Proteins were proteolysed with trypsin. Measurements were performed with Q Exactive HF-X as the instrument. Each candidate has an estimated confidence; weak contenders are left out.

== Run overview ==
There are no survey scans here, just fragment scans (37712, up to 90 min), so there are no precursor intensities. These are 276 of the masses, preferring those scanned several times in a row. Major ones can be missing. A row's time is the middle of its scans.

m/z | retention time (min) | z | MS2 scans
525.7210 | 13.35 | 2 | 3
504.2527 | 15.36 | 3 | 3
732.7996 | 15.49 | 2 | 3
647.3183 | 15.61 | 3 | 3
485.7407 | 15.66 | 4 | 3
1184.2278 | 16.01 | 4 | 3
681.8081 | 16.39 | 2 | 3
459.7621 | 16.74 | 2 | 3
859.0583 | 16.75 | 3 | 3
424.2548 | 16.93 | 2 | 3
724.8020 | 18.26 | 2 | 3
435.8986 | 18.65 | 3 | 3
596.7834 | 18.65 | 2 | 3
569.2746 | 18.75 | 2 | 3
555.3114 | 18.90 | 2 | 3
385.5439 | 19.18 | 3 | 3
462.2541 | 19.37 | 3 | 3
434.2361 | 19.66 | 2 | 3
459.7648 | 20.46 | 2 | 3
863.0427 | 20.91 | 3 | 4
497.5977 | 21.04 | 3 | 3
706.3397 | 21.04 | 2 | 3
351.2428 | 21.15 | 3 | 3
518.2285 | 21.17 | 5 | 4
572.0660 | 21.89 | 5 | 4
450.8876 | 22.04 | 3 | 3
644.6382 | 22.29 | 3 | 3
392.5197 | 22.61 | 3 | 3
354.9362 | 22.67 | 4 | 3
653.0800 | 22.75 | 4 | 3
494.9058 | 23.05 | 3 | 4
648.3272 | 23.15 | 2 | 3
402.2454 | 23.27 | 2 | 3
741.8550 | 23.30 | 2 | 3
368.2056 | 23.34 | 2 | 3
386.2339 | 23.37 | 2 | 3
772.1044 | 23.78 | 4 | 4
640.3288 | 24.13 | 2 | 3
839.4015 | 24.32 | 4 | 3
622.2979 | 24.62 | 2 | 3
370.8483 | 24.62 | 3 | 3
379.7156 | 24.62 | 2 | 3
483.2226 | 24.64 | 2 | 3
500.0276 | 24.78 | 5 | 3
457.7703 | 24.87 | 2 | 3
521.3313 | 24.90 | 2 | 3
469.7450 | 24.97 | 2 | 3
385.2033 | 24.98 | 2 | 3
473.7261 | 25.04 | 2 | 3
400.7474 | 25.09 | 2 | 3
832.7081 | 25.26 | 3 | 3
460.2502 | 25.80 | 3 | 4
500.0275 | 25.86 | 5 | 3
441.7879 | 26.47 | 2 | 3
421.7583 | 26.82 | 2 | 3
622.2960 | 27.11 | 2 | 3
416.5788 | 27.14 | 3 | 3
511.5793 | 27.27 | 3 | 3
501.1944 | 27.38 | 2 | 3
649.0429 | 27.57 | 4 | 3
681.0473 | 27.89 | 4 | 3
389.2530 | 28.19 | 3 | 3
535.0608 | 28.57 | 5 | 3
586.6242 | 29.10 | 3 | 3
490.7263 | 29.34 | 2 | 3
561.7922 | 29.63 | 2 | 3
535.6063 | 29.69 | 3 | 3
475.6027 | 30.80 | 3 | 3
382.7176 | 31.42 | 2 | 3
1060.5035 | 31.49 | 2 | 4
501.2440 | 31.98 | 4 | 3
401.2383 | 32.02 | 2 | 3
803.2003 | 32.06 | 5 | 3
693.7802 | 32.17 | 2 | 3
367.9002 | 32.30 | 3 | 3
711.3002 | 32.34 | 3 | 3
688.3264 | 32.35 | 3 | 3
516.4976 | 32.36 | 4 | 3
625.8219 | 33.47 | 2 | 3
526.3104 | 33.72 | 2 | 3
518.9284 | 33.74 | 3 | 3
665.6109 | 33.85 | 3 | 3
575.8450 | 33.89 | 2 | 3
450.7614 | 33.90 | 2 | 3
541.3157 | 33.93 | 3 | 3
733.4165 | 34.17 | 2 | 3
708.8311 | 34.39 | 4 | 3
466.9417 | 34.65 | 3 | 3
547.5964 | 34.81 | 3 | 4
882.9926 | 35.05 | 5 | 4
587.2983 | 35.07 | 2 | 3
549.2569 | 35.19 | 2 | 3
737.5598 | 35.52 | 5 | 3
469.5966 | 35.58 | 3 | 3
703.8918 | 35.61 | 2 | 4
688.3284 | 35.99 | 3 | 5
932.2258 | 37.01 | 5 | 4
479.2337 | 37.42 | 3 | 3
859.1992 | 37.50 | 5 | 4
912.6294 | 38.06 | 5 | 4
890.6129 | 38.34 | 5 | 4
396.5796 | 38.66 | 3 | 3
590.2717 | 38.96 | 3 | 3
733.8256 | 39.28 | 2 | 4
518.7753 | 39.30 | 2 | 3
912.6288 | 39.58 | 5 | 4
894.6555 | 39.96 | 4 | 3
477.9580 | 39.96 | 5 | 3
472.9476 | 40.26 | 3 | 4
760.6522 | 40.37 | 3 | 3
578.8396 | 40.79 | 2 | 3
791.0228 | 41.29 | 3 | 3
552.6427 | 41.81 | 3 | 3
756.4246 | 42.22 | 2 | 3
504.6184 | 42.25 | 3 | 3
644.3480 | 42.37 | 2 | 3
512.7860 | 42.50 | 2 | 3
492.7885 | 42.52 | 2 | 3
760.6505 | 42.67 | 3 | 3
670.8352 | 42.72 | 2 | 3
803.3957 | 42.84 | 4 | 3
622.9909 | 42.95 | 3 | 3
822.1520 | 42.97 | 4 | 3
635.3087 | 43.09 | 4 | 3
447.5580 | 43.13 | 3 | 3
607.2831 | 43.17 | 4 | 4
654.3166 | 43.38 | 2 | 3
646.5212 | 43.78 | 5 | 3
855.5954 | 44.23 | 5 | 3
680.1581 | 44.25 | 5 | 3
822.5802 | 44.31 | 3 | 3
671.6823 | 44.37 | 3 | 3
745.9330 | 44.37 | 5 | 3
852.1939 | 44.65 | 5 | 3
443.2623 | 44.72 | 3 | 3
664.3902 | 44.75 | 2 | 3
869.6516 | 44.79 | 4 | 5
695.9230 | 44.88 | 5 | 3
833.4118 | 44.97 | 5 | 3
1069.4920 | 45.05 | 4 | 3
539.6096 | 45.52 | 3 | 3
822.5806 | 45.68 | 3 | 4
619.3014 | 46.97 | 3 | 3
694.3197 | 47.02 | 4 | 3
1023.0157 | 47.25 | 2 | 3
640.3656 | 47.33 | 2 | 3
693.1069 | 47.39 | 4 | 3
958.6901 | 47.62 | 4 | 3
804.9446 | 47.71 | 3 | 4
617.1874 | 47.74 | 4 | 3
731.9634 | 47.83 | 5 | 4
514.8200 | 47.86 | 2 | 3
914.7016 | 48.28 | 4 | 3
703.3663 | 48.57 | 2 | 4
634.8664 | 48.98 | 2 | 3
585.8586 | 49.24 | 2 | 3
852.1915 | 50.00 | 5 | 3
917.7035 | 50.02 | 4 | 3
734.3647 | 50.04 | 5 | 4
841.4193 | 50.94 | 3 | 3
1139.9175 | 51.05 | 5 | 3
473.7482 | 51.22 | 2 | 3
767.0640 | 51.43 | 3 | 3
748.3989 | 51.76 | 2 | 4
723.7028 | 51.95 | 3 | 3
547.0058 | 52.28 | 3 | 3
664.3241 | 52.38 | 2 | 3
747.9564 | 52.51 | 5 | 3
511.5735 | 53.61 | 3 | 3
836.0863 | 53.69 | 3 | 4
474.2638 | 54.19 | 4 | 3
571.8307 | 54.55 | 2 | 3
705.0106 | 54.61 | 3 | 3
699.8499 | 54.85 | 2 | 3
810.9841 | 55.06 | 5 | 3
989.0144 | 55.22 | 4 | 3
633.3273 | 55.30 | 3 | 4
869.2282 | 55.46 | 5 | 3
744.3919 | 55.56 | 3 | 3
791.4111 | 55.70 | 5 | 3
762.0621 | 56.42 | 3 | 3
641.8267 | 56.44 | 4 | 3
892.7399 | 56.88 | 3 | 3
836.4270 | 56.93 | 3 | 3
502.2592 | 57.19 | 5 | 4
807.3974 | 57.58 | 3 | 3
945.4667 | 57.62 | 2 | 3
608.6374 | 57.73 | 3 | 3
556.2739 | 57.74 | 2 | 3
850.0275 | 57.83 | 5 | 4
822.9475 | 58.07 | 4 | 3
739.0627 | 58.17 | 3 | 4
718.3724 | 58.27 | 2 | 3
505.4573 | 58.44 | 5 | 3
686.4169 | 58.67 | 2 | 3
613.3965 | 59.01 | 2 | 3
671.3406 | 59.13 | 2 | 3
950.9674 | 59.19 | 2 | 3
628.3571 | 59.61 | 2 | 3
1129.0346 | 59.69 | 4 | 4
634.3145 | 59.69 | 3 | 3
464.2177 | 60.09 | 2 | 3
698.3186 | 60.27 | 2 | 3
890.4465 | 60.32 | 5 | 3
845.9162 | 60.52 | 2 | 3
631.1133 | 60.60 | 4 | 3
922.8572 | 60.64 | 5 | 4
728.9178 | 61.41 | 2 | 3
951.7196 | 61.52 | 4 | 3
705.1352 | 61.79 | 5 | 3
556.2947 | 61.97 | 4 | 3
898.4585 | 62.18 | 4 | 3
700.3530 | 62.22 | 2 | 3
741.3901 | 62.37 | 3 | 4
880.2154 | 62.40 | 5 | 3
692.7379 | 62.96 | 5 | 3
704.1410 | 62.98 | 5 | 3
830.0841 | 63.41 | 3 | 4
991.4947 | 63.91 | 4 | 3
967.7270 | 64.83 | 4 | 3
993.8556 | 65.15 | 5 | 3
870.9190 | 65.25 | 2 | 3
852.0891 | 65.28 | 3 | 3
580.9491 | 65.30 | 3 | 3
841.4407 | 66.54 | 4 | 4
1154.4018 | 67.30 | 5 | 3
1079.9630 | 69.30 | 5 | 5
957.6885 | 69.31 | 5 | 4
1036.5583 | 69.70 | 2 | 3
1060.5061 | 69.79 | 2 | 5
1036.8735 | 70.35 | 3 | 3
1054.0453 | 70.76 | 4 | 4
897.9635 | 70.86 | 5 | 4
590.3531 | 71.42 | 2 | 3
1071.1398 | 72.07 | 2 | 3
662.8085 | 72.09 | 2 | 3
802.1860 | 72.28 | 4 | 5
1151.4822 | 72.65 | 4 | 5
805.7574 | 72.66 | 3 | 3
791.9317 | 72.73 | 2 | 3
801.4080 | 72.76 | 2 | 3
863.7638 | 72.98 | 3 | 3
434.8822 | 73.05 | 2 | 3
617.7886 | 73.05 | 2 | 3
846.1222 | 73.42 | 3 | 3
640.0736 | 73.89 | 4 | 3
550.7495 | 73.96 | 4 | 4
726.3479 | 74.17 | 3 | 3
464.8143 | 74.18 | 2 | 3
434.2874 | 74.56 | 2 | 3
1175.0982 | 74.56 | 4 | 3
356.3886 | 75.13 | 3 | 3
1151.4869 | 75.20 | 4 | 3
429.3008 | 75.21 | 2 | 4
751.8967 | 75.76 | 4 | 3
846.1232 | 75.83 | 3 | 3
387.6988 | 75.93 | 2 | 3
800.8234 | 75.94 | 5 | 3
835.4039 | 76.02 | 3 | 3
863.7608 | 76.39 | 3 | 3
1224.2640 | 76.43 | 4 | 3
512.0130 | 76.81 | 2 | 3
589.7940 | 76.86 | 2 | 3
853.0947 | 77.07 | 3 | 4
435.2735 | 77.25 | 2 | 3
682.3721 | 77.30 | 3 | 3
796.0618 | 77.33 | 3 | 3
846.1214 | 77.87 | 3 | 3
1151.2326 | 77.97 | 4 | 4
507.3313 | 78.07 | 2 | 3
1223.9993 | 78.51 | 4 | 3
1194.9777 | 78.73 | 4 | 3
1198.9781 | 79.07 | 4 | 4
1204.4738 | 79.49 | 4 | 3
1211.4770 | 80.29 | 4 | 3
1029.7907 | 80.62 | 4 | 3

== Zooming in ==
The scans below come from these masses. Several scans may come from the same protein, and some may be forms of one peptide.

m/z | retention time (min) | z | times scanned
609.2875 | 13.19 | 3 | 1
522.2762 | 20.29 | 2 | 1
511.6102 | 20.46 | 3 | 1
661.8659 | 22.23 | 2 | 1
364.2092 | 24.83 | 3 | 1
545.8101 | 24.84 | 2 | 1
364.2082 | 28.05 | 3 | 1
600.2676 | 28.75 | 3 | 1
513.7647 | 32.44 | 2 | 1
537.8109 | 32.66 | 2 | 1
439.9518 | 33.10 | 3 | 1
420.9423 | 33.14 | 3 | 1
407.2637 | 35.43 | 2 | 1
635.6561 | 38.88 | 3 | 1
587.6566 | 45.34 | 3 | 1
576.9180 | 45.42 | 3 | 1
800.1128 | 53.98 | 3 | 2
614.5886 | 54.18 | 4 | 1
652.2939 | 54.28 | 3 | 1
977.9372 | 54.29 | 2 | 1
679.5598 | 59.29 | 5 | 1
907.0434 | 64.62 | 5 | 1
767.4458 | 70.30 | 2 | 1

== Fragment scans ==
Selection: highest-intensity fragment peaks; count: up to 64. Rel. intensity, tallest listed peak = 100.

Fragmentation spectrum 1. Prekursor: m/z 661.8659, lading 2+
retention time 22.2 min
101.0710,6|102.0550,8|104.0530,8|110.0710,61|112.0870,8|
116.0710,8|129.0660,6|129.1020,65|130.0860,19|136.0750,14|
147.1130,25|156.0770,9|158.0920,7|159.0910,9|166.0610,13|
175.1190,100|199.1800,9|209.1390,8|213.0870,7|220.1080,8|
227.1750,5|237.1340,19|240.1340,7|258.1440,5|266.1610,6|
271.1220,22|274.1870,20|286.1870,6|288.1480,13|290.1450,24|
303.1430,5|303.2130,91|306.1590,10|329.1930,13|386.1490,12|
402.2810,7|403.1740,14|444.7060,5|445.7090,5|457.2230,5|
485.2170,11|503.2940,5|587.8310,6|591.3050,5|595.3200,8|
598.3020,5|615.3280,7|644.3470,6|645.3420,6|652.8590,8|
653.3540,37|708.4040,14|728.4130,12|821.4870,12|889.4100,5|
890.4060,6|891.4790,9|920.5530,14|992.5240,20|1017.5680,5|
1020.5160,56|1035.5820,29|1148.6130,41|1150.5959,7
Possible peptides:
* MRDVILYEKR, 0.99
Assigned peaks:
- 175.1190: y1
- 303.2130: y2
- 595.3200: y4
- 708.4040: y5
- 821.4870: y6
- 920.5530: y7
- 1035.5820: y8
- 288.1480: b2
- 403.1740: b3
- 615.3280: b5
- 728.4130: b6
- 891.4790: b7
- 1020.5160: b8
- 1148.6130: b9
- 158.0920: y1-NH3
- 286.1870: y2-NH3
- 1017.5680: y8-H2O
- 587.8310: y9-NH3^2
- 271.1220: b2-NH3
- 386.1490: b3-NH3
- 485.2170: b4-NH3
- 598.3020: b5-NH3
- 992.5240: a8
- 652.8590: p-H2O^2
- 653.3540: p-NH3^2
- 199.1800: internal-IL-CO
- 227.1750: internal-IL
- 240.1340: internal-EK-H2O
- 258.1440: internal-EK
- 102.0550: immonium E
- 104.0530: immonium M
- 112.0870: immonium R-NH3
- 136.0750: immonium Y

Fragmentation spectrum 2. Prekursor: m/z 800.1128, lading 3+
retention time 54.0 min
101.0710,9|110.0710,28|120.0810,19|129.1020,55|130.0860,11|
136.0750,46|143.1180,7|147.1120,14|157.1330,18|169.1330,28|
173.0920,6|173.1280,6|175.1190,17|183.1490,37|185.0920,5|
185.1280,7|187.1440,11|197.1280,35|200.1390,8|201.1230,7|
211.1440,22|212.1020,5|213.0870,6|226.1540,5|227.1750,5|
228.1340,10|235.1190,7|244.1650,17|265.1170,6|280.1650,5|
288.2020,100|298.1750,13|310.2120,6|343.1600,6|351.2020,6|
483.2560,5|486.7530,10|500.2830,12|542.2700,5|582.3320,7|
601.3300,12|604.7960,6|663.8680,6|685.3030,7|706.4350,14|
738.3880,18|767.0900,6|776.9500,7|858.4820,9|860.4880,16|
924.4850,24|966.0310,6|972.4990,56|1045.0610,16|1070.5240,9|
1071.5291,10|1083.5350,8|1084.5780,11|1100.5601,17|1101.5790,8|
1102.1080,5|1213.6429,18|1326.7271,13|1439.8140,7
Possible peptides:
* VPLSANTYLLLIQPHHTPDLR, 0.99
Assigned peaks:
- 175.1190: y1
- 288.2020: y2
- 500.2830: y4
- 601.3300: y5
- 738.3880: y6
- 972.4990: y8
- 486.7530: y8^2
- 1100.5601: y9
- 1213.6429: y10
- 1326.7271: y11
- 663.8680: y11^2
- 1439.8140: y12
- 776.9500: y13^2
- 858.4820: y14^2
- 966.0310: y16^2
- 1045.0610: y18^2
- 767.0900: y20^3
- 197.1280: b2
- 310.2120: b3
- 483.2560: y4-NH3
- 1083.5350: y9-NH3
- 542.2700: y9-NH3^2
- 169.1330: a2
- 173.1280: internal-LS-CO
- 183.1490: internal-PL-CO
- 185.0920: internal-PD-CO
- 201.1230: internal-LS
- 211.1440: internal-PL
- 213.0870: internal-PD
- 227.1750: internal-LL
- 235.1190: internal-PH
- 265.1170: internal-TY
- 280.1650: internal-PLS-H2O
- 298.1750: internal-PLS
- 685.3030: internal-PHHTPD
- 101.0710: immonium Q
- 110.0710: immonium H
- 136.0750: immonium Y

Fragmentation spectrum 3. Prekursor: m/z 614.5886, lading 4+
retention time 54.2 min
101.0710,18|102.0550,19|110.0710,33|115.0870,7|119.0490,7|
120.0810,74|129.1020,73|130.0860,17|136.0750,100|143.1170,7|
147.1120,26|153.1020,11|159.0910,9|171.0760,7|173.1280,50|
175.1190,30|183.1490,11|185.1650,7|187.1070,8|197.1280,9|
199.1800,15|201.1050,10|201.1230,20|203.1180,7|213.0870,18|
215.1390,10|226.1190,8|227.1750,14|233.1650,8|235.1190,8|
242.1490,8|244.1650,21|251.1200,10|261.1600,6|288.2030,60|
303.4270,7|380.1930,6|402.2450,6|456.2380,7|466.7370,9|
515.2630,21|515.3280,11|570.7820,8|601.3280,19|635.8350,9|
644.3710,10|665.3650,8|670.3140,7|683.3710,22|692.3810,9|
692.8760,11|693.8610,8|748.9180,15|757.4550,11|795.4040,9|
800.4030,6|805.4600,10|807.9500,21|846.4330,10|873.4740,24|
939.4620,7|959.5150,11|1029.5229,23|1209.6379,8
Relative to scan 2, the neutral mass is about 57.01 Da heavier. Recurring here: scan 2's b2, y1, y2 and y5. Shifted by that mass, divided by the ion's charge: that scan's y6 to 795.4040, y8 to 1029.5229, y8^2 to 515.2630, y11^2 to 692.3810, y13^2 to 805.4600.
Possible peptides:
* VPLSANTYLLLIQPHH[+57.0215]TPDLR, 0.85
* VPLSANTYLLLIQPH[+57.0215]HTPDLR, 0.05
These differ only in where the modification sits.
Assigned peaks for the leading candidate:
- 175.1190: y1
- 288.2030: y2
- 601.3280: y5
- 795.4040: y6
- 466.7370: y7^2
- 1029.5229: y8
- 515.2630: y8^2
- 635.8350: y10^2
- 692.3810: y11^2
- 748.9180: y12^2
- 805.4600: y13^2
- 197.1280: b2
- 683.3710: b7
- 846.4330: b8
- 959.5150: b9
- 570.7820: y9-NH3^2
- 665.3650: b7-H2O
- 101.0710: immonium Q
- 110.0710: immonium H
- 136.0750: immonium Y

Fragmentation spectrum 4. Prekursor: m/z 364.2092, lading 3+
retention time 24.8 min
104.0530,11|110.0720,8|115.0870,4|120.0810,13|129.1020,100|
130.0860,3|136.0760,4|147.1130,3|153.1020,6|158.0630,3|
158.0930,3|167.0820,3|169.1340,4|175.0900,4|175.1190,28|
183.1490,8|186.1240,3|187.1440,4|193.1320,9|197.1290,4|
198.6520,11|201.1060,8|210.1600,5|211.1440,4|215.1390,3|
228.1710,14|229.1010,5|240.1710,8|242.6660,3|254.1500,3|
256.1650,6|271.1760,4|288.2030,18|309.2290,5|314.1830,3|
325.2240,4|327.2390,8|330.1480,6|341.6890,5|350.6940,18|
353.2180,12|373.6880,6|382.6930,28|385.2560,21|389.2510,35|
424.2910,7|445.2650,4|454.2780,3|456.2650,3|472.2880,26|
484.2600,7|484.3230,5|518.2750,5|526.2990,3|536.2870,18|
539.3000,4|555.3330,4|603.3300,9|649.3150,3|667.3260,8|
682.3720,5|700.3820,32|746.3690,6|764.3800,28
Possible peptides:
* VKVPMM[+15.9949]TLR, 0.98
Assigned peaks:
- 175.1190: y1
- 288.2030: y2
- 389.2510: y3
- 536.2870: y4
- 667.3260: y5
- 764.3800: y6
- 382.6930: y6^2
- 228.1710: b2
- 327.2390: b3
- 424.2910: b4
- 555.3330: b5
- 158.0930: y1-NH3
- 271.1760: y2-NH3
- 186.1240: y3-H2O^2
- 472.2880: y4-CH4SO
- 518.2750: y4-H2O
- 603.3300: y5-CH4SO
- 649.3150: y5-H2O
- 700.3820: y6-CH4SO
- 746.3690: y6-H2O
- 350.6940: y6-CH4SO^2
- 373.6880: y6-H2O^2
- 210.1600: b2-H2O
- 211.1440: b2-NH3
- 309.2290: b3-H2O
- 325.2240: internal-KVP
- 456.2650: internal-KVPM
- 104.0530: immonium M

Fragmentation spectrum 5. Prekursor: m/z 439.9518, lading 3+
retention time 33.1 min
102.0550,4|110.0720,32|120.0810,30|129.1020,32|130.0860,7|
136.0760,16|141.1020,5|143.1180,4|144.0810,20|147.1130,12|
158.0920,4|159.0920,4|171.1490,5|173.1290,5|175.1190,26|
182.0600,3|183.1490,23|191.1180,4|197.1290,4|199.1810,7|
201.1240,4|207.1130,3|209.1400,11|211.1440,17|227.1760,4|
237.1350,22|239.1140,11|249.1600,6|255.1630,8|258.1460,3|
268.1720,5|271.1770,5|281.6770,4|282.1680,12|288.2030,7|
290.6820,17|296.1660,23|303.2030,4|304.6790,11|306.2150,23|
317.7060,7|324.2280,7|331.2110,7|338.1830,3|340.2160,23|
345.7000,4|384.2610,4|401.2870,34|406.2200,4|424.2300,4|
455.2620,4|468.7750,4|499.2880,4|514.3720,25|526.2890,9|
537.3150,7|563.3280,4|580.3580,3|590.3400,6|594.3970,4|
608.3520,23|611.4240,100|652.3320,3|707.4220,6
Possible peptides:
* HTK[+57.0215]LAVPIILR, 0.75
Assigned peaks:
- 175.1190: y1
- 288.2030: y2
- 401.2870: y3
- 514.3720: y4
- 611.4240: y5
- 306.2150: y5^2
- 239.1140: b2
- 424.2300: b3
- 537.3150: b4
- 608.3520: b5
- 304.6790: b5^2
- 707.4220: b6
- 158.0920: y1-NH3
- 271.1770: y2-NH3
- 384.2610: y3-NH3
- 594.3970: y5-NH3
- 406.2200: b3-H2O
- 590.3400: b5-H2O
- 296.1660: b5-NH3^2
- 345.7000: b6-NH3^2
- 580.3580: a5
- 183.1490: internal-PI-CO
- 197.1290: internal-VP
- 199.1810: internal-II-CO
- 211.1440: internal-PI
- 227.1760: internal-II
- 324.2280: internal-PII
- 110.0720: immonium H

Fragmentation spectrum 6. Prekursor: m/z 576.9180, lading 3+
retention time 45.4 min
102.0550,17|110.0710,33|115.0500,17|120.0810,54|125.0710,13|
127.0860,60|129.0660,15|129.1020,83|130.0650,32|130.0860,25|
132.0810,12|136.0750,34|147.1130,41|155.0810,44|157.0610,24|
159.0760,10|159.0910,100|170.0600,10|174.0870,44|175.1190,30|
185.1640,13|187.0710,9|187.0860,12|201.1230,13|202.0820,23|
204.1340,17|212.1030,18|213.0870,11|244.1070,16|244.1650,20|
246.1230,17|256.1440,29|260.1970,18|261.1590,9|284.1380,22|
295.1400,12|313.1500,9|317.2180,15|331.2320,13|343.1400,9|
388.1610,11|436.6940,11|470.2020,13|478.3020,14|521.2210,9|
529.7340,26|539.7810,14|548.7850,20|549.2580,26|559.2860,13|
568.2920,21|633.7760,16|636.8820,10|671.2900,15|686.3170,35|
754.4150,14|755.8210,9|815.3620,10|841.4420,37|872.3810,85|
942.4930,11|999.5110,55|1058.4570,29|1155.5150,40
Possible peptides:
* NSWGEPWGEHGWMR, 0.99
Assigned peaks:
- 175.1190: y1
- 549.2580: y4
- 686.3170: y5
- 815.3620: y6
- 872.3810: y7
- 436.6940: y7^2
- 1058.4570: y8
- 529.7340: y8^2
- 1155.5150: y9
- 202.0820: b2
- 388.1610: b3
- 521.2210: y8-NH3^2
- 633.7760: y10-H2O^2
- 755.8210: y12-NH3^2
- 174.0870: a2
- 470.2020: internal-WGEP
- 102.0550: immonium E
- 110.0710: immonium H
- 159.0910: immonium W
Looks chimeric with: GPGTSFEFALK (2+), giving y1 147.1130, b2 155.0810, b3 212.1030, y2 260.1970, b4 313.1500, y3 331.2320, y4 478.3020, y6 754.4150, y7 841.4420, y8 942.4930, y9 999.5110

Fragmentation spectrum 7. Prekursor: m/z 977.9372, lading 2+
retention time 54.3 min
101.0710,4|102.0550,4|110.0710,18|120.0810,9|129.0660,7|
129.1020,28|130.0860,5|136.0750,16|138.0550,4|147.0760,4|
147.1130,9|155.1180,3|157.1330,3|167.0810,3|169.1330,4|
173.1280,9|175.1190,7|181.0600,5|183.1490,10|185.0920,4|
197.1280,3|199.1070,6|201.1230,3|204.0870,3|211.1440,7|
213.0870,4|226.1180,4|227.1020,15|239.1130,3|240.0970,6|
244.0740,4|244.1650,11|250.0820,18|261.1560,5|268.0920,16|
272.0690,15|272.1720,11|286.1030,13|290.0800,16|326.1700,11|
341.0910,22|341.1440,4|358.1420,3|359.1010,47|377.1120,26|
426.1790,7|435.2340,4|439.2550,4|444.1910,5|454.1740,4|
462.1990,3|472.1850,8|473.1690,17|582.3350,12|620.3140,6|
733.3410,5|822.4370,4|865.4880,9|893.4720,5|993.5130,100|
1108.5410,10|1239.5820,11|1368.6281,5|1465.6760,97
Possible peptides:
* EC[+57.0215]SIPEMDPYLNAYPR, 0.99
Assigned peaks:
- 175.1190: y1
- 272.1720: y2
- 435.2340: y3
- 620.3140: y5
- 993.5130: y8
- 1108.5410: y9
- 1239.5820: y10
- 1368.6281: y11
- 1465.6760: y12
- 733.3410: y12^2
- 290.0800: b2
- 377.1120: b3
- 272.0690: b2-H2O
- 359.1010: b3-H2O
- 472.1850: b4-H2O
- 102.0550: a1
- 173.1280: internal-SI-CO
- 183.1490: internal-IP-CO
- 185.0920: internal-DP-CO
- 199.1070: internal-PE-CO
- 201.1230: internal-SI
- 211.1440: internal-IP
- 213.0870: internal-DP
- 227.1020: internal-PE
- 358.1420: internal-PEM
- 473.1690: internal-PEMD
- 136.0750: immonium Y

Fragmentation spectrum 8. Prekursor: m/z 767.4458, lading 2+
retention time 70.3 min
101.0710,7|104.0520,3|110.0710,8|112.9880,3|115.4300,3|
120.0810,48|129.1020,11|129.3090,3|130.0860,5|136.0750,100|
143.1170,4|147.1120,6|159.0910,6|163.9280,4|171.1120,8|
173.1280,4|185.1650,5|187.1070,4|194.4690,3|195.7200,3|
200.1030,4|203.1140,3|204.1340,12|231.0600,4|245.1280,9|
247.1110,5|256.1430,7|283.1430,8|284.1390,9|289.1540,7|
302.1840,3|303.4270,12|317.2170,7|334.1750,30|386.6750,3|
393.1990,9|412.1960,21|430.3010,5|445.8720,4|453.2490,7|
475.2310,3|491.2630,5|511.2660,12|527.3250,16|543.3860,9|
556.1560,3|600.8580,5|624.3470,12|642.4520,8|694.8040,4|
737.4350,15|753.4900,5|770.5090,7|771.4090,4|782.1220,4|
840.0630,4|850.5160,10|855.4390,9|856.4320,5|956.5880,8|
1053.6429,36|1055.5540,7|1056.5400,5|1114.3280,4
Possible peptides:
* LGYFPWQVLLLGK, 0.99
Assigned peaks:
- 147.1120: y1
- 204.1340: y2
- 317.2170: y3
- 430.3010: y4
- 543.3860: y5
- 642.4520: y6
- 770.5090: y7
- 956.5880: y8
- 1053.6429: y9
- 527.3250: y9^2
- 600.8580: y10^2
- 171.1120: b2
- 334.1750: b3
- 129.1020: y1-H2O
- 130.0860: y1-NH3
- 187.1070: y2-NH3
- 753.4900: y7-NH3
- 143.1170: a2
- 245.1280: internal-FP
- 256.1430: internal-PW-CO
- 284.1390: internal-PW
- 412.1960: internal-PWQ
- 511.2660: internal-PWQV
- 624.3470: internal-PWQVL
- 737.4350: internal-PWQVLL
- 101.0710: immonium Q
- 120.0810: immonium F
- 136.0750: immonium Y
- 159.0910: immonium W

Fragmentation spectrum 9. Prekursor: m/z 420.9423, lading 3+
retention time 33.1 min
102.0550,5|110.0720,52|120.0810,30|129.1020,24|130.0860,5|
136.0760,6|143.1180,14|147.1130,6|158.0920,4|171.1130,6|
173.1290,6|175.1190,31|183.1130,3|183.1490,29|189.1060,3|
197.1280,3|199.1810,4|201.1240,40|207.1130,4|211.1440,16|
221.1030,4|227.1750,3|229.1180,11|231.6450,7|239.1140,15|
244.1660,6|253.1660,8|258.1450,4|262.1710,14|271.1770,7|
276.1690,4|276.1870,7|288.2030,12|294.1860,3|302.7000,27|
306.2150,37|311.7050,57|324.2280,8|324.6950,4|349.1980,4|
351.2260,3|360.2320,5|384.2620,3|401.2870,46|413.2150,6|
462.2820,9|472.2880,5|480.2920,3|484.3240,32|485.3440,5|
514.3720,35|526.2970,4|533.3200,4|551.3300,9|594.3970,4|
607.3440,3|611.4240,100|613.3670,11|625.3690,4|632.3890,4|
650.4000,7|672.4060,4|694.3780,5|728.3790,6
Possible peptides:
* HTKLAVPIILR, 0.99
Assigned peaks:
- 175.1190: y1
- 288.2030: y2
- 401.2870: y3
- 514.3720: y4
- 611.4240: y5
- 306.2150: y5^2
- 239.1140: b2
- 480.2920: b4
- 551.3300: b5
- 276.1690: b5^2
- 650.4000: b6
- 158.0920: y1-NH3
- 271.1770: y2-NH3
- 384.2620: y3-NH3
- 594.3970: y5-NH3
- 221.1030: b2-H2O
- 349.1980: b3-H2O
- 462.2820: b4-H2O
- 231.6450: b4-H2O^2
- 533.3200: b5-H2O
- 632.3890: b6-H2O
- 143.1180: internal-AV-CO
- 171.1130: internal-AV
- 183.1490: internal-PI-CO
- 197.1280: internal-VP
- 199.1810: internal-II-CO
- 211.1440: internal-PI
- 227.1750: internal-II
- 324.2280: internal-PII
- 110.0720: immonium H

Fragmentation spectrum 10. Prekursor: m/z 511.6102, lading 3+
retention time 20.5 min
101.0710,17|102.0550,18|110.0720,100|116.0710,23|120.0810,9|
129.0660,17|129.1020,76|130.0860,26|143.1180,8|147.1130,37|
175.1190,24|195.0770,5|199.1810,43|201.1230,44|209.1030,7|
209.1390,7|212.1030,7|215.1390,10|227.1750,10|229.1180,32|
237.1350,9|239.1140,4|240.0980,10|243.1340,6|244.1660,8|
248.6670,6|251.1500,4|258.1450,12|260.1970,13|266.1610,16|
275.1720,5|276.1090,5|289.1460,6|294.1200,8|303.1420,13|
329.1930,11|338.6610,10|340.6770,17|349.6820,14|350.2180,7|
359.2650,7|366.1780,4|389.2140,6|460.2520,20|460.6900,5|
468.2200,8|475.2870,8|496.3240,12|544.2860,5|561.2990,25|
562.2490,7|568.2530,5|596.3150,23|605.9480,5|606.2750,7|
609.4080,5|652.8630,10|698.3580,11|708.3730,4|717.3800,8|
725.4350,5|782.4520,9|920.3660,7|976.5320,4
Possible peptides:
* VEISQGHGHISLQK, 0.99
Assigned peaks:
- 147.1130: y1
- 275.1720: y2
- 475.2870: y4
- 725.4350: y6
- 782.4520: y7
- 976.5320: y9
- 596.3150: y11^2
- 652.8630: y12^2
- 717.3800: y13^2
- 229.1180: b2
- 129.1020: y1-H2O
- 130.0860: y1-NH3
- 258.1450: y2-NH3
- 544.2860: y10-NH3^2
- 708.3730: y13-H2O^2
- 201.1230: a2
- 101.0710: immonium Q
- 102.0550: immonium E
- 110.0720: immonium H

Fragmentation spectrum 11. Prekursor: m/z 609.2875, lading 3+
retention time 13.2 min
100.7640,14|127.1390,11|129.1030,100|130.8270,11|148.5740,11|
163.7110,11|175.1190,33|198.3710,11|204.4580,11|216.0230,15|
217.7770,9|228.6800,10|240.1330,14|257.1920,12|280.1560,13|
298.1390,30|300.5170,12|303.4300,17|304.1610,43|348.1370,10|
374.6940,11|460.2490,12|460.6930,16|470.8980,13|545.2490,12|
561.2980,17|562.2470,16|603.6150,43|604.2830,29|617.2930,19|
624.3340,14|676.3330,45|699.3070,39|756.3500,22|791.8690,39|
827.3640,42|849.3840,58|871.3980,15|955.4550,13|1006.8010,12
Possible peptides:
* KDAC[+57.0215]GPLEKQHEEER, 0.99
Assigned peaks:
- 175.1190: y1
- 304.1610: y2
- 562.2470: y4
- 699.3070: y5
- 827.3640: y6
- 955.4550: y7
- 676.3330: y11^2
- 756.3500: y12^2
- 791.8690: y13^2
- 849.3840: y14^2
- 871.3980: b8
- 298.1390: b3-NH3
- 603.6150: p-NH3^3

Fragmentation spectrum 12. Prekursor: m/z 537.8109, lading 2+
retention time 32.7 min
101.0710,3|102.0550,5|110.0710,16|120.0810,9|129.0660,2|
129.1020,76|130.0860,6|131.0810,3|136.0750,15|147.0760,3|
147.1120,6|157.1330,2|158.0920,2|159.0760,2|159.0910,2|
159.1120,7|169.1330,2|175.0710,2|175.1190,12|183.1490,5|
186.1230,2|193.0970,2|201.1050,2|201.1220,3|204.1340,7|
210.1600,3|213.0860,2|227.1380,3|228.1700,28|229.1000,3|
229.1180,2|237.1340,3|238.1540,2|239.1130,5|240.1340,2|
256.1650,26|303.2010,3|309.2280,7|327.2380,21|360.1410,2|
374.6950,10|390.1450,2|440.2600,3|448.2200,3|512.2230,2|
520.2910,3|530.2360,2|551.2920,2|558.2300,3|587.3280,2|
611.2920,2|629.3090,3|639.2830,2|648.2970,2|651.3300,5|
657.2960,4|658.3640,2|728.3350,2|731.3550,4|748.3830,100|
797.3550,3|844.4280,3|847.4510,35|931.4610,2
Against scan 4, the neutral mass is about 16.00 Da lighter. Shared peaks include scan 4's b2, b3 and y1. Shifted by that mass, divided by the ion's charge: that scan's y4 to 520.2910, y5 to 651.3300, y6 to 748.3830, y6^2 to 374.6950.
Possible peptides:
* VKVPMMTLR, 0.99
Assigned peaks:
- 175.1190: y1
- 520.2910: y4
- 651.3300: y5
- 748.3830: y6
- 374.6950: y6^2
- 847.4510: y7
- 228.1700: b2
- 327.2380: b3
- 158.0920: y1-NH3
- 731.3550: y6-NH3
- 210.1600: b2-H2O
- 309.2280: b3-H2O
- 204.1340: b4-NH3^2
- 201.1050: internal-PM-CO
- 229.1000: internal-PM
- 360.1410: internal-PMM

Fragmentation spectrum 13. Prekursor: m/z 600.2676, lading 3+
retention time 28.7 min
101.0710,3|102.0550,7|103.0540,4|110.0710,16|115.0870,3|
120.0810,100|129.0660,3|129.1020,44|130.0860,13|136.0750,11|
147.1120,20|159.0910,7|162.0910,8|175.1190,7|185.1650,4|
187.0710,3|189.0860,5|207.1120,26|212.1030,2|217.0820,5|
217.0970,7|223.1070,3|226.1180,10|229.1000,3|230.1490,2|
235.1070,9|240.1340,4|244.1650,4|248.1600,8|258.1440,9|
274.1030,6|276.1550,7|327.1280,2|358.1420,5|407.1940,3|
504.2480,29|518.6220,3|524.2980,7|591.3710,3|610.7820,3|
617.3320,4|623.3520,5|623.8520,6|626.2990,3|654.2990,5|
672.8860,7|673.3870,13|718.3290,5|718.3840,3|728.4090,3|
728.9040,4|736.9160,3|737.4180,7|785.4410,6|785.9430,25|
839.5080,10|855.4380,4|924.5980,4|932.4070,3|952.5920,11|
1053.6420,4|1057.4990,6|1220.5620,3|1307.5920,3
Possible peptides:
* FSEGASYSDHTLPMEK, 0.99
Assigned peaks:
- 147.1120: y1
- 276.1550: y2
- 407.1940: y3
- 504.2480: y4
- 617.3320: y5
- 718.3840: y6
- 855.4380: y7
- 1057.4990: y9
- 1220.5620: y10
- 610.7820: y10^2
- 1307.5920: y11
- 654.2990: y11^2
- 718.3290: y13^2
- 235.1070: b2
- 129.1020: y1-H2O
- 130.0860: y1-NH3
- 258.1440: y2-H2O
- 217.0970: b2-H2O
- 207.1120: a2
- 101.0710: internal-GA-CO
- 129.0660: internal-GA
- 187.0710: internal-EG
- 189.0860: internal-SE-CO
- 217.0820: internal-SE
- 229.1000: internal-PM
- 274.1030: internal-SEG
- 358.1420: internal-PME
- 102.0550: immonium E
- 110.0710: immonium H
- 120.0810: immonium F
- 136.0750: immonium Y

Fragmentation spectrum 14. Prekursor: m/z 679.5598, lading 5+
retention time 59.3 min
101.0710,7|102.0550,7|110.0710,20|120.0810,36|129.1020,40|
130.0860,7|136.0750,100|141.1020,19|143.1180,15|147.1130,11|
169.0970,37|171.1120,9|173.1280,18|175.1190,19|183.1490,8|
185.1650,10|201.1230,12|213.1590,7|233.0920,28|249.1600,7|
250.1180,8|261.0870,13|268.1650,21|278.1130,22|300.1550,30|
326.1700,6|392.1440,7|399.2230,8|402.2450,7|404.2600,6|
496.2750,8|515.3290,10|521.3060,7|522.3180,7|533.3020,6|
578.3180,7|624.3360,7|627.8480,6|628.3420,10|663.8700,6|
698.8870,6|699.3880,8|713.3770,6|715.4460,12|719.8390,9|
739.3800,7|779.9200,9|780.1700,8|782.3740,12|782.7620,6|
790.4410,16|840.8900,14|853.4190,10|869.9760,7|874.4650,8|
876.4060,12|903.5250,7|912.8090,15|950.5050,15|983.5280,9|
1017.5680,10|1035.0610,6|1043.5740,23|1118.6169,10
Possible peptides:
* YNPAVIDFEMKPIHEILQHTNLGSLETKR, 0.99
Assigned peaks:
- 175.1190: y1
- 404.2600: y3
- 533.3020: y4
- 790.4410: y7
- 903.5250: y8
- 1017.5680: y9
- 1118.6169: y10
- 628.3420: y11^2
- 869.9760: y15^2
- 1043.5740: y18^2
- 874.4650: y22^3
- 912.8090: y23^3
- 950.5050: y24^3
- 983.5280: y25^3
- 278.1130: b2
- 1035.0610: y18-NH3^2
- 261.0870: b2-NH3
- 250.1180: a2
- 141.1020: internal-PA-CO
- 143.1180: internal-AV-CO
- 169.0970: internal-PA
- 171.1120: internal-AV
- 173.1280: internal-SL-CO
- 185.1650: internal-VI-CO
- 201.1230: internal-SL
- 213.1590: internal-VI
- 268.1650: internal-PAV
- 392.1440: internal-DFE
- 399.2230: internal-AVID
- 496.2750: internal-PAVID
- 101.0710: immonium Q
- 102.0550: immonium E
- 110.0710: immonium H
- 120.0810: immonium F
- 136.0750: immonium Y

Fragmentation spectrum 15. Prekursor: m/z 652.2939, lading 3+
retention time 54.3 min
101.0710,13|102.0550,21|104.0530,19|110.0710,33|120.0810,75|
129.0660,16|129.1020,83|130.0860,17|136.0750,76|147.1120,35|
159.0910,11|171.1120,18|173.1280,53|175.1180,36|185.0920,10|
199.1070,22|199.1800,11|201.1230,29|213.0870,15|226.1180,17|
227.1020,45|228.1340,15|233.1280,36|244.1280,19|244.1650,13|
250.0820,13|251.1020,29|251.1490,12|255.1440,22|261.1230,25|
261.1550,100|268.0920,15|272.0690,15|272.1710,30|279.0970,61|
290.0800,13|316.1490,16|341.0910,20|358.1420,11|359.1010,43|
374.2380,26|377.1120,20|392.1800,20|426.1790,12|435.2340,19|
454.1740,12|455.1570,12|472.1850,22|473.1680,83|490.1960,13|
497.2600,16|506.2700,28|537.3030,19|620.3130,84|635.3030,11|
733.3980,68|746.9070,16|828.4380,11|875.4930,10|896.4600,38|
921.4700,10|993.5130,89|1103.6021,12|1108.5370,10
The same neutral mass as scan 7, at another charge and at about the same time. Shared peaks include that scan's b2, b3, y1, y2, y3, y5, y8 and y9.
Possible peptides:
* EC[+57.0215]SIPEMDPYLNAYPR, 0.99
Assigned peaks:
- 175.1180: y1
- 272.1710: y2
- 435.2340: y3
- 506.2700: y4
- 620.3130: y5
- 733.3980: y6
- 896.4600: y7
- 993.5130: y8
- 497.2600: y8^2
- 1108.5370: y9
- 290.0800: b2
- 377.1120: b3
- 490.1960: b4
- 255.1440: y2-NH3
- 272.0690: b2-H2O
- 359.1010: b3-H2O
- 472.1850: b4-H2O
- 102.0550: a1
- 358.1420: internal-PEM
- 473.1680: internal-PEMD
- 104.0530: immonium M
- 136.0750: immonium Y

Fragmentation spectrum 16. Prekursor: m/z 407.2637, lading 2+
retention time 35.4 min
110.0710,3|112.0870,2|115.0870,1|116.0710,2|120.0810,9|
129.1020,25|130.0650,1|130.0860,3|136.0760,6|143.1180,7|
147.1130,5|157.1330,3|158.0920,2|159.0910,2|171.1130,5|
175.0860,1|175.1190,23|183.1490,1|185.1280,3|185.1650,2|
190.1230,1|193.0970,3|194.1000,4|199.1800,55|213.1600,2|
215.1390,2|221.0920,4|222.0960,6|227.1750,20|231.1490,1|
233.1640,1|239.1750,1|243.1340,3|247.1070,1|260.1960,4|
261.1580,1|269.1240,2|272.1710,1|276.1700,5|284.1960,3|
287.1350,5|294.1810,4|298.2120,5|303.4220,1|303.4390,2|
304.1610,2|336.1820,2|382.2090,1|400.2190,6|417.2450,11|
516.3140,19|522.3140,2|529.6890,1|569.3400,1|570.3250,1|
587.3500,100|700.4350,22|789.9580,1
Possible peptides:
* LLAVLER, 0.99
Assigned peaks:
- 175.1190: y1
- 304.1610: y2
- 417.2450: y3
- 516.3140: y4
- 587.3500: y5
- 294.1810: y5^2
- 700.4350: y6
- 227.1750: b2
- 298.2120: b3
- 158.0920: y1-NH3
- 287.1350: y2-NH3
- 400.2190: y3-NH3
- 569.3400: y5-H2O
- 570.3250: y5-NH3
- 199.1800: a2
- 143.1180: internal-AV-CO
- 157.1330: internal-LA-CO
- 171.1130: internal-AV
- 185.1280: internal-LA
- 185.1650: internal-VL-CO
- 213.1600: internal-VL
- 215.1390: internal-LE-CO
- 243.1340: internal-LE
- 284.1960: internal-LAV
- 112.0870: immonium R-NH3

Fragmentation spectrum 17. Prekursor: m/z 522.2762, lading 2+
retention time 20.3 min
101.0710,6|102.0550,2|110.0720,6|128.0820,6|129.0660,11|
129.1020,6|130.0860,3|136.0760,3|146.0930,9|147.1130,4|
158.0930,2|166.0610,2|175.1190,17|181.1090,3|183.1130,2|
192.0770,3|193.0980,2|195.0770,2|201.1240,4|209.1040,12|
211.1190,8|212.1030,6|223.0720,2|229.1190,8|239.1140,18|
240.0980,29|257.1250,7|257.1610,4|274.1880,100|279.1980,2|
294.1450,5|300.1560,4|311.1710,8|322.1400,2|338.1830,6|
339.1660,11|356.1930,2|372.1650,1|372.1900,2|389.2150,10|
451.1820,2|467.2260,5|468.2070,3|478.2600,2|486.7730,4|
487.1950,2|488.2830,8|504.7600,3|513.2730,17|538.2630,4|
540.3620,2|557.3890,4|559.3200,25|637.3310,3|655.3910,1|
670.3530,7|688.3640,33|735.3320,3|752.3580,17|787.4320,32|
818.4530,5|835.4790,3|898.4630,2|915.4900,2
Possible peptides:
* QQVEAVDVR, 0.99
Assigned peaks:
- 175.1190: y1
- 274.1880: y2
- 389.2150: y3
- 488.2830: y4
- 559.3200: y5
- 688.3640: y6
- 787.4320: y7
- 915.4900: y8
- 257.1250: b2
- 356.1930: b3
- 158.0930: y1-NH3
- 257.1610: y2-NH3
- 372.1900: y3-NH3
- 670.3530: y6-H2O
- 898.4630: y8-NH3
- 239.1140: b2-H2O
- 240.0980: b2-NH3
- 338.1830: b3-H2O
- 339.1660: b3-NH3
- 467.2260: b4-H2O
- 468.2070: b4-NH3
- 538.2630: b5-H2O
- 637.3310: b6-H2O
- 752.3580: b7-H2O
- 101.0710: a1
- 513.2730: p-H2O^2
- 201.1240: internal-VE-CO
- 229.1190: internal-VE
- 300.1560: internal-VEA
- 102.0550: immonium E

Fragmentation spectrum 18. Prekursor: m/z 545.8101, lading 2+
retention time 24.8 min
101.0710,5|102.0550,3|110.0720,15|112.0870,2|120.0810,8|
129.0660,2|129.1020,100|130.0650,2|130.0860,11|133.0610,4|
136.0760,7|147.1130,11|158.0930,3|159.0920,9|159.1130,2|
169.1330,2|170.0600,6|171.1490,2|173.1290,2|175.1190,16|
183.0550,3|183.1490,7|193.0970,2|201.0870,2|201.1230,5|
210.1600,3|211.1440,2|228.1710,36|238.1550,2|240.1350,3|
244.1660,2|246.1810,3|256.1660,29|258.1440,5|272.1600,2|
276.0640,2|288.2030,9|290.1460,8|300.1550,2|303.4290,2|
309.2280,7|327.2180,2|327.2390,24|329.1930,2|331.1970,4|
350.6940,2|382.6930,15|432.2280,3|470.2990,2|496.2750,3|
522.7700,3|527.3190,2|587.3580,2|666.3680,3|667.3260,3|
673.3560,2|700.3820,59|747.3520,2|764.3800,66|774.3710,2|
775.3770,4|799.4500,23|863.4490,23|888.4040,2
The same neutral mass as scan 4, in a different charge state and at about the same time. A modification may sit on another residue here, which would move the fragments between the two sites. Recurring here: that scan's b2, b3, y1, y2, y5, y6 and y6^2.
Possible peptides:
* VKVPM[+15.9949]MTLR, 0.50
* VKVPMM[+15.9949]TLR, 0.50
These differ only in where the modification sits.
Assigned peaks for the leading candidate:
- 175.1190: y1
- 288.2030: y2
- 667.3260: y5
- 764.3800: y6
- 382.6930: y6^2
- 863.4490: y7
- 432.2280: y7^2
- 496.2750: y8^2
- 228.1710: b2
- 327.2390: b3
- 158.0930: y1-NH3
- 700.3820: y6-CH4SO
- 747.3520: y6-NH3
- 350.6940: y6-CH4SO^2
- 799.4500: y7-CH4SO
- 210.1600: b2-H2O
- 211.1440: b2-NH3
- 309.2280: b3-H2O
- 112.0870: immonium R-NH3

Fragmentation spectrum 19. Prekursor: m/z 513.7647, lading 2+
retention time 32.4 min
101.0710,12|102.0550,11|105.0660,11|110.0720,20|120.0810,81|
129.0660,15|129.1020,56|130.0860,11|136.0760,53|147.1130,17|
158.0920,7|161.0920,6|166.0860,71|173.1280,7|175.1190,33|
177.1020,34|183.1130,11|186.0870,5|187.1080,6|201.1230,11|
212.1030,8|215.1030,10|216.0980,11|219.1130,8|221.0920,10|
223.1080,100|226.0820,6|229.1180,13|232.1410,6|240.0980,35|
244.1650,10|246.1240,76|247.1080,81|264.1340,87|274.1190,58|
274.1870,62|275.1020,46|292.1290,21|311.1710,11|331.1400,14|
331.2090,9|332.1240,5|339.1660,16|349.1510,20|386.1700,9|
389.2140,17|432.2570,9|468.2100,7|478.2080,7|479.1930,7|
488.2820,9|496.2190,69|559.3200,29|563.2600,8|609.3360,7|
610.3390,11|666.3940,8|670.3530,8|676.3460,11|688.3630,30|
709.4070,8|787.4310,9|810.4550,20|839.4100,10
Relative to scan 17, this peptide measures about 17.02 Da lighter. Recurring here: scan 17's y1, y2, y3, y4, y5, y6 and y7. Shifted by that mass: that scan's b2 to 240.0980, b3 to 339.1660.
Possible peptides:
* [-17.0265]-QQVEAVDVR, 0.99
Assigned peaks:
- 175.1190: y1
- 274.1870: y2
- 389.2140: y3
- 488.2820: y4
- 559.3200: y5
- 688.3630: y6
- 787.4310: y7
- 240.0980: b2
- 339.1660: b3
- 468.2100: b4
- 158.0920: y1-NH3
- 670.3530: y6-H2O
- 212.1030: a2
- 311.1710: a3
- 101.0710: immonium Q
- 102.0550: immonium E

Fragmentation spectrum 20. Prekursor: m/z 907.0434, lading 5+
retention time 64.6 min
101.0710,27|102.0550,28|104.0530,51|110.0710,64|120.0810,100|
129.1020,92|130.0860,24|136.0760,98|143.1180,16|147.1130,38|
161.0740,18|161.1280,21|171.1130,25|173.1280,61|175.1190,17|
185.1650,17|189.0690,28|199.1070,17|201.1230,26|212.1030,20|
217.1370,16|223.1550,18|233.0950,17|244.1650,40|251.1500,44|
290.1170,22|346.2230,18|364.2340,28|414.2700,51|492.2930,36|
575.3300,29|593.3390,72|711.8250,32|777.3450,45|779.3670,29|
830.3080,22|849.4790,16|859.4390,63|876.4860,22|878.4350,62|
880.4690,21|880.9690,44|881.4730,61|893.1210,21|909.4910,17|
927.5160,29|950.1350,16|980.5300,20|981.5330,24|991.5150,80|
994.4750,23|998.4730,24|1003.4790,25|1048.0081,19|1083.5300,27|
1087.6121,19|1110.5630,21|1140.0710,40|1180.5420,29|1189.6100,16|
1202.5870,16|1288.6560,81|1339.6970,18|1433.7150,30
Possible peptides:
* HLIQTPSGC[+57.0215]GEQNMIGMTPTVIAVHYLDSTDQWEKFGLEK, 0.90
Assigned peaks:
- 147.1130: y1
- 998.4730: y16^2
- 1048.0081: y17^2
- 1083.5300: y18^2
- 1140.0710: y19^2
- 1189.6100: y20^2
- 1288.6560: y22^2
- 859.4390: y22^3
- 893.1210: y23^3
- 251.1500: b2
- 364.2340: b3
- 492.2930: b4
- 593.3390: b5
- 994.4750: b9
- 1180.5420: b11
- 711.8250: b13^2
- 777.3450: b14^2
- 129.1020: y1-H2O
- 130.0860: y1-NH3
- 346.2230: b3-H2O
- 575.3300: b5-H2O
- 223.1550: a2
- 143.1180: internal-IG-CO
- 161.0740: internal-GM-CO
- 171.1130: internal-IG
- 173.1280: internal-TV-CO
- 189.0690: internal-GM
- 199.1070: internal-TP
- 201.1230: internal-TV
- 233.0950: internal-MT
- 290.1170: internal-GMT
- 101.0710: immonium Q
- 102.0550: immonium E
- 104.0530: immonium M
- 110.0710: immonium H
- 120.0810: immonium F
- 136.0760: immonium Y

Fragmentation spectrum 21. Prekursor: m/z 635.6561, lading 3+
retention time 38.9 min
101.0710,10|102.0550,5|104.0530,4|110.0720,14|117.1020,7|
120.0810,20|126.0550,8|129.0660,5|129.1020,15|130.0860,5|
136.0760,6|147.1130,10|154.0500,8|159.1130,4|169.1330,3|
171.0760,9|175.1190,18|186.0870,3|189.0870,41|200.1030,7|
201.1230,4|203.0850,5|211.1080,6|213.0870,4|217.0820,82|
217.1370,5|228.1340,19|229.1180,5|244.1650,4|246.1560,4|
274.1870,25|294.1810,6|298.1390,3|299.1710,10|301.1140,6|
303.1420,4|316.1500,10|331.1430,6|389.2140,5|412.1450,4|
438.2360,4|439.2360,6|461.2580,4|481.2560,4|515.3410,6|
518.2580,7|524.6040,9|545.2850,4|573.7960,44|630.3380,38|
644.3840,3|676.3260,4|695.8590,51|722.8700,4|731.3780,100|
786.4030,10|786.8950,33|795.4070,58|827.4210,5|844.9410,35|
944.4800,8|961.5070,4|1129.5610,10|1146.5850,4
Possible peptides:
* SEVQAMLGQSTEELRAR, 0.99
Assigned peaks:
- 175.1190: y1
- 246.1560: y2
- 515.3410: y4
- 644.3840: y5
- 961.5070: y8
- 481.2560: y8^2
- 545.2850: y9^2
- 1146.5850: y10
- 573.7960: y10^2
- 630.3380: y11^2
- 695.8590: y12^2
- 731.3780: y13^2
- 795.4070: y14^2
- 844.9410: y15^2
- 217.0820: b2
- 316.1500: b3
- 944.4800: y8-NH3
- 1129.5610: y10-NH3
- 722.8700: y13-NH3^2
- 786.4030: y14-H2O^2
- 786.8950: y14-NH3^2
- 298.1390: b3-H2O
- 189.0870: a2
- 186.0870: internal-GQ
- 200.1030: internal-QA
- 201.1230: internal-EV-CO
- 203.0850: internal-AM
- 211.1080: internal-EV-H2O
- 228.1340: internal-VQ
- 229.1180: internal-EV
- 299.1710: internal-VQA
- 331.1430: internal-QAM
- 101.0710: immonium Q
- 102.0550: immonium E
- 104.0530: immonium M

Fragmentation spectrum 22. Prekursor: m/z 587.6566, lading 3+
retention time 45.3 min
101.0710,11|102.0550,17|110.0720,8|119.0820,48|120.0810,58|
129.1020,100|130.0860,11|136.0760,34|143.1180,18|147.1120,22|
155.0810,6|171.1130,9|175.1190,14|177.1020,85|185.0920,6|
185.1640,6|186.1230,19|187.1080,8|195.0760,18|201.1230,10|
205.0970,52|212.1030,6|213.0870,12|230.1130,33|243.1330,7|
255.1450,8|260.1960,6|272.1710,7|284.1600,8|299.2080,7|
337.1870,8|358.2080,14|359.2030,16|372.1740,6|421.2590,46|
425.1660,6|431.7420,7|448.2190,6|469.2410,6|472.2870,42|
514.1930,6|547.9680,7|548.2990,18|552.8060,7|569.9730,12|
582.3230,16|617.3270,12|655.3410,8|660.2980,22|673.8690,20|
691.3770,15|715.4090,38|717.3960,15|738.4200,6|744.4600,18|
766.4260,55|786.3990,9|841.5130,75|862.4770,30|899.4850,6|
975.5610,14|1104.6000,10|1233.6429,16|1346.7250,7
Possible peptides:
* TQGKIEELFKDLSPR, 0.99
Assigned peaks:
- 175.1190: y1
- 272.1710: y2
- 359.2030: y3
- 472.2870: y4
- 715.4090: y6
- 358.2080: y6^2
- 862.4770: y7
- 431.7420: y7^2
- 975.5610: y8
- 1104.6000: y9
- 552.8060: y9^2
- 1233.6429: y10
- 617.3270: y10^2
- 1346.7250: y11
- 673.8690: y11^2
- 766.4260: y13^2
- 230.1130: b2
- 786.3990: b7
- 899.4850: b8
- 255.1450: y2-NH3
- 212.1030: b2-H2O
- 213.0870: b2-NH3
- 299.2080: internal-GKI
- 372.1740: internal-IEE
- 101.0710: immonium Q
- 102.0550: immonium E
- 120.0810: immonium F

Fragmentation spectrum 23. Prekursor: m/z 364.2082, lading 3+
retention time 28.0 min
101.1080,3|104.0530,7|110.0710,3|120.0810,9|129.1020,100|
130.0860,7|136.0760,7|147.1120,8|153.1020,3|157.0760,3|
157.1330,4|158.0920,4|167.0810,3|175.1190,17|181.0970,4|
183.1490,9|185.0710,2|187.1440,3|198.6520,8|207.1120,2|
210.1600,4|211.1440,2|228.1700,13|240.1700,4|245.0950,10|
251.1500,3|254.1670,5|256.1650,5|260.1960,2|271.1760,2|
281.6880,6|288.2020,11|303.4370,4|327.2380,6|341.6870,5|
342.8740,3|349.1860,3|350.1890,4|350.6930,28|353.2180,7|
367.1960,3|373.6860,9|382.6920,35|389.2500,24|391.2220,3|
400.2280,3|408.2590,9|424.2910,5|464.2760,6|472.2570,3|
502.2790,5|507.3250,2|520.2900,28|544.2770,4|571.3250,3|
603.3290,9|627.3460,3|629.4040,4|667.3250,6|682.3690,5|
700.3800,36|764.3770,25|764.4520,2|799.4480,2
The same precursor as scan 4, but 3 min later. A modification may sit on another residue here, which would move the fragments between the two sites. The peaks in common include scan 4's b3, b4, y1, y2, y3, y5, y6 and y6^2.
Possible peptides:
* VKVPM[+15.9949]MTLR, 0.98
Assigned peaks:
- 175.1190: y1
- 288.2020: y2
- 389.2500: y3
- 520.2900: y4
- 667.3250: y5
- 764.3770: y6
- 382.6920: y6^2
- 228.1700: b2
- 327.2380: b3
- 424.2910: b4
- 571.3250: b5
- 158.0920: y1-NH3
- 271.1760: y2-NH3
- 502.2790: y4-H2O
- 603.3290: y5-CH4SO
- 700.3800: y6-CH4SO
- 350.6930: y6-CH4SO^2
- 373.6860: y6-H2O^2
- 799.4480: y7-CH4SO
- 210.1600: b2-H2O
- 211.1440: b2-NH3
- 507.3250: b5-CH4SO
- 342.8740: p-CH4SO^3
- 472.2570: internal-KVPM[+15.9949]
- 101.1080: immonium K
- 104.0530: immonium M

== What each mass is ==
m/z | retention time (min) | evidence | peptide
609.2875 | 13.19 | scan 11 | KDAC[+57.0215]GPLEKQHEEER
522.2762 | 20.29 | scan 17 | QQVEAVDVR
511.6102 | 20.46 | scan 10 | VEISQGHGHISLQK
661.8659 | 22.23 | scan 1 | MRDVILYEKR
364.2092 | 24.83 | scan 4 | VKVPMM[+15.9949]TLR
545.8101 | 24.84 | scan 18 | VKVPM[+15.9949]MTLR (site uncertain)
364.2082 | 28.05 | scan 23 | VKVPM[+15.9949]MTLR
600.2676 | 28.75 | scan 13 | FSEGASYSDHTLPMEK
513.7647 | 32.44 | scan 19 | [-17.0265]-QQVEAVDVR
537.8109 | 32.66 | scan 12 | VKVPMMTLR
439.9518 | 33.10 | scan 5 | HTK[+57.0215]LAVPIILR (uncertain)
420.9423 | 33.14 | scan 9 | HTKLAVPIILR
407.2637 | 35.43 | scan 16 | LLAVLER
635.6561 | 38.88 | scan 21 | SEVQAMLGQSTEELRAR
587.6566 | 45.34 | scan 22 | TQGKIEELFKDLSPR
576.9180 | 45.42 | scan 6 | NSWGEPWGEHGWMR
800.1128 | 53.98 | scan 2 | VPLSANTYLLLIQPHHTPDLR
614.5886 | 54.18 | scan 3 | VPLSANTYLLLIQPHH[+57.0215]TPDLR (site uncertain)
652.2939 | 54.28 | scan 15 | EC[+57.0215]SIPEMDPYLNAYPR
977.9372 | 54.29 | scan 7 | EC[+57.0215]SIPEMDPYLNAYPR
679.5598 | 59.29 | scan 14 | YNPAVIDFEMKPIHEILQHTNLGSLETKR
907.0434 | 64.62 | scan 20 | HLIQTPSGC[+57.0215]GEQNMIGMTPTVIAVHYLDSTDQWEKFGLEK
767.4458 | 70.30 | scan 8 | LGYFPWQVLLLGK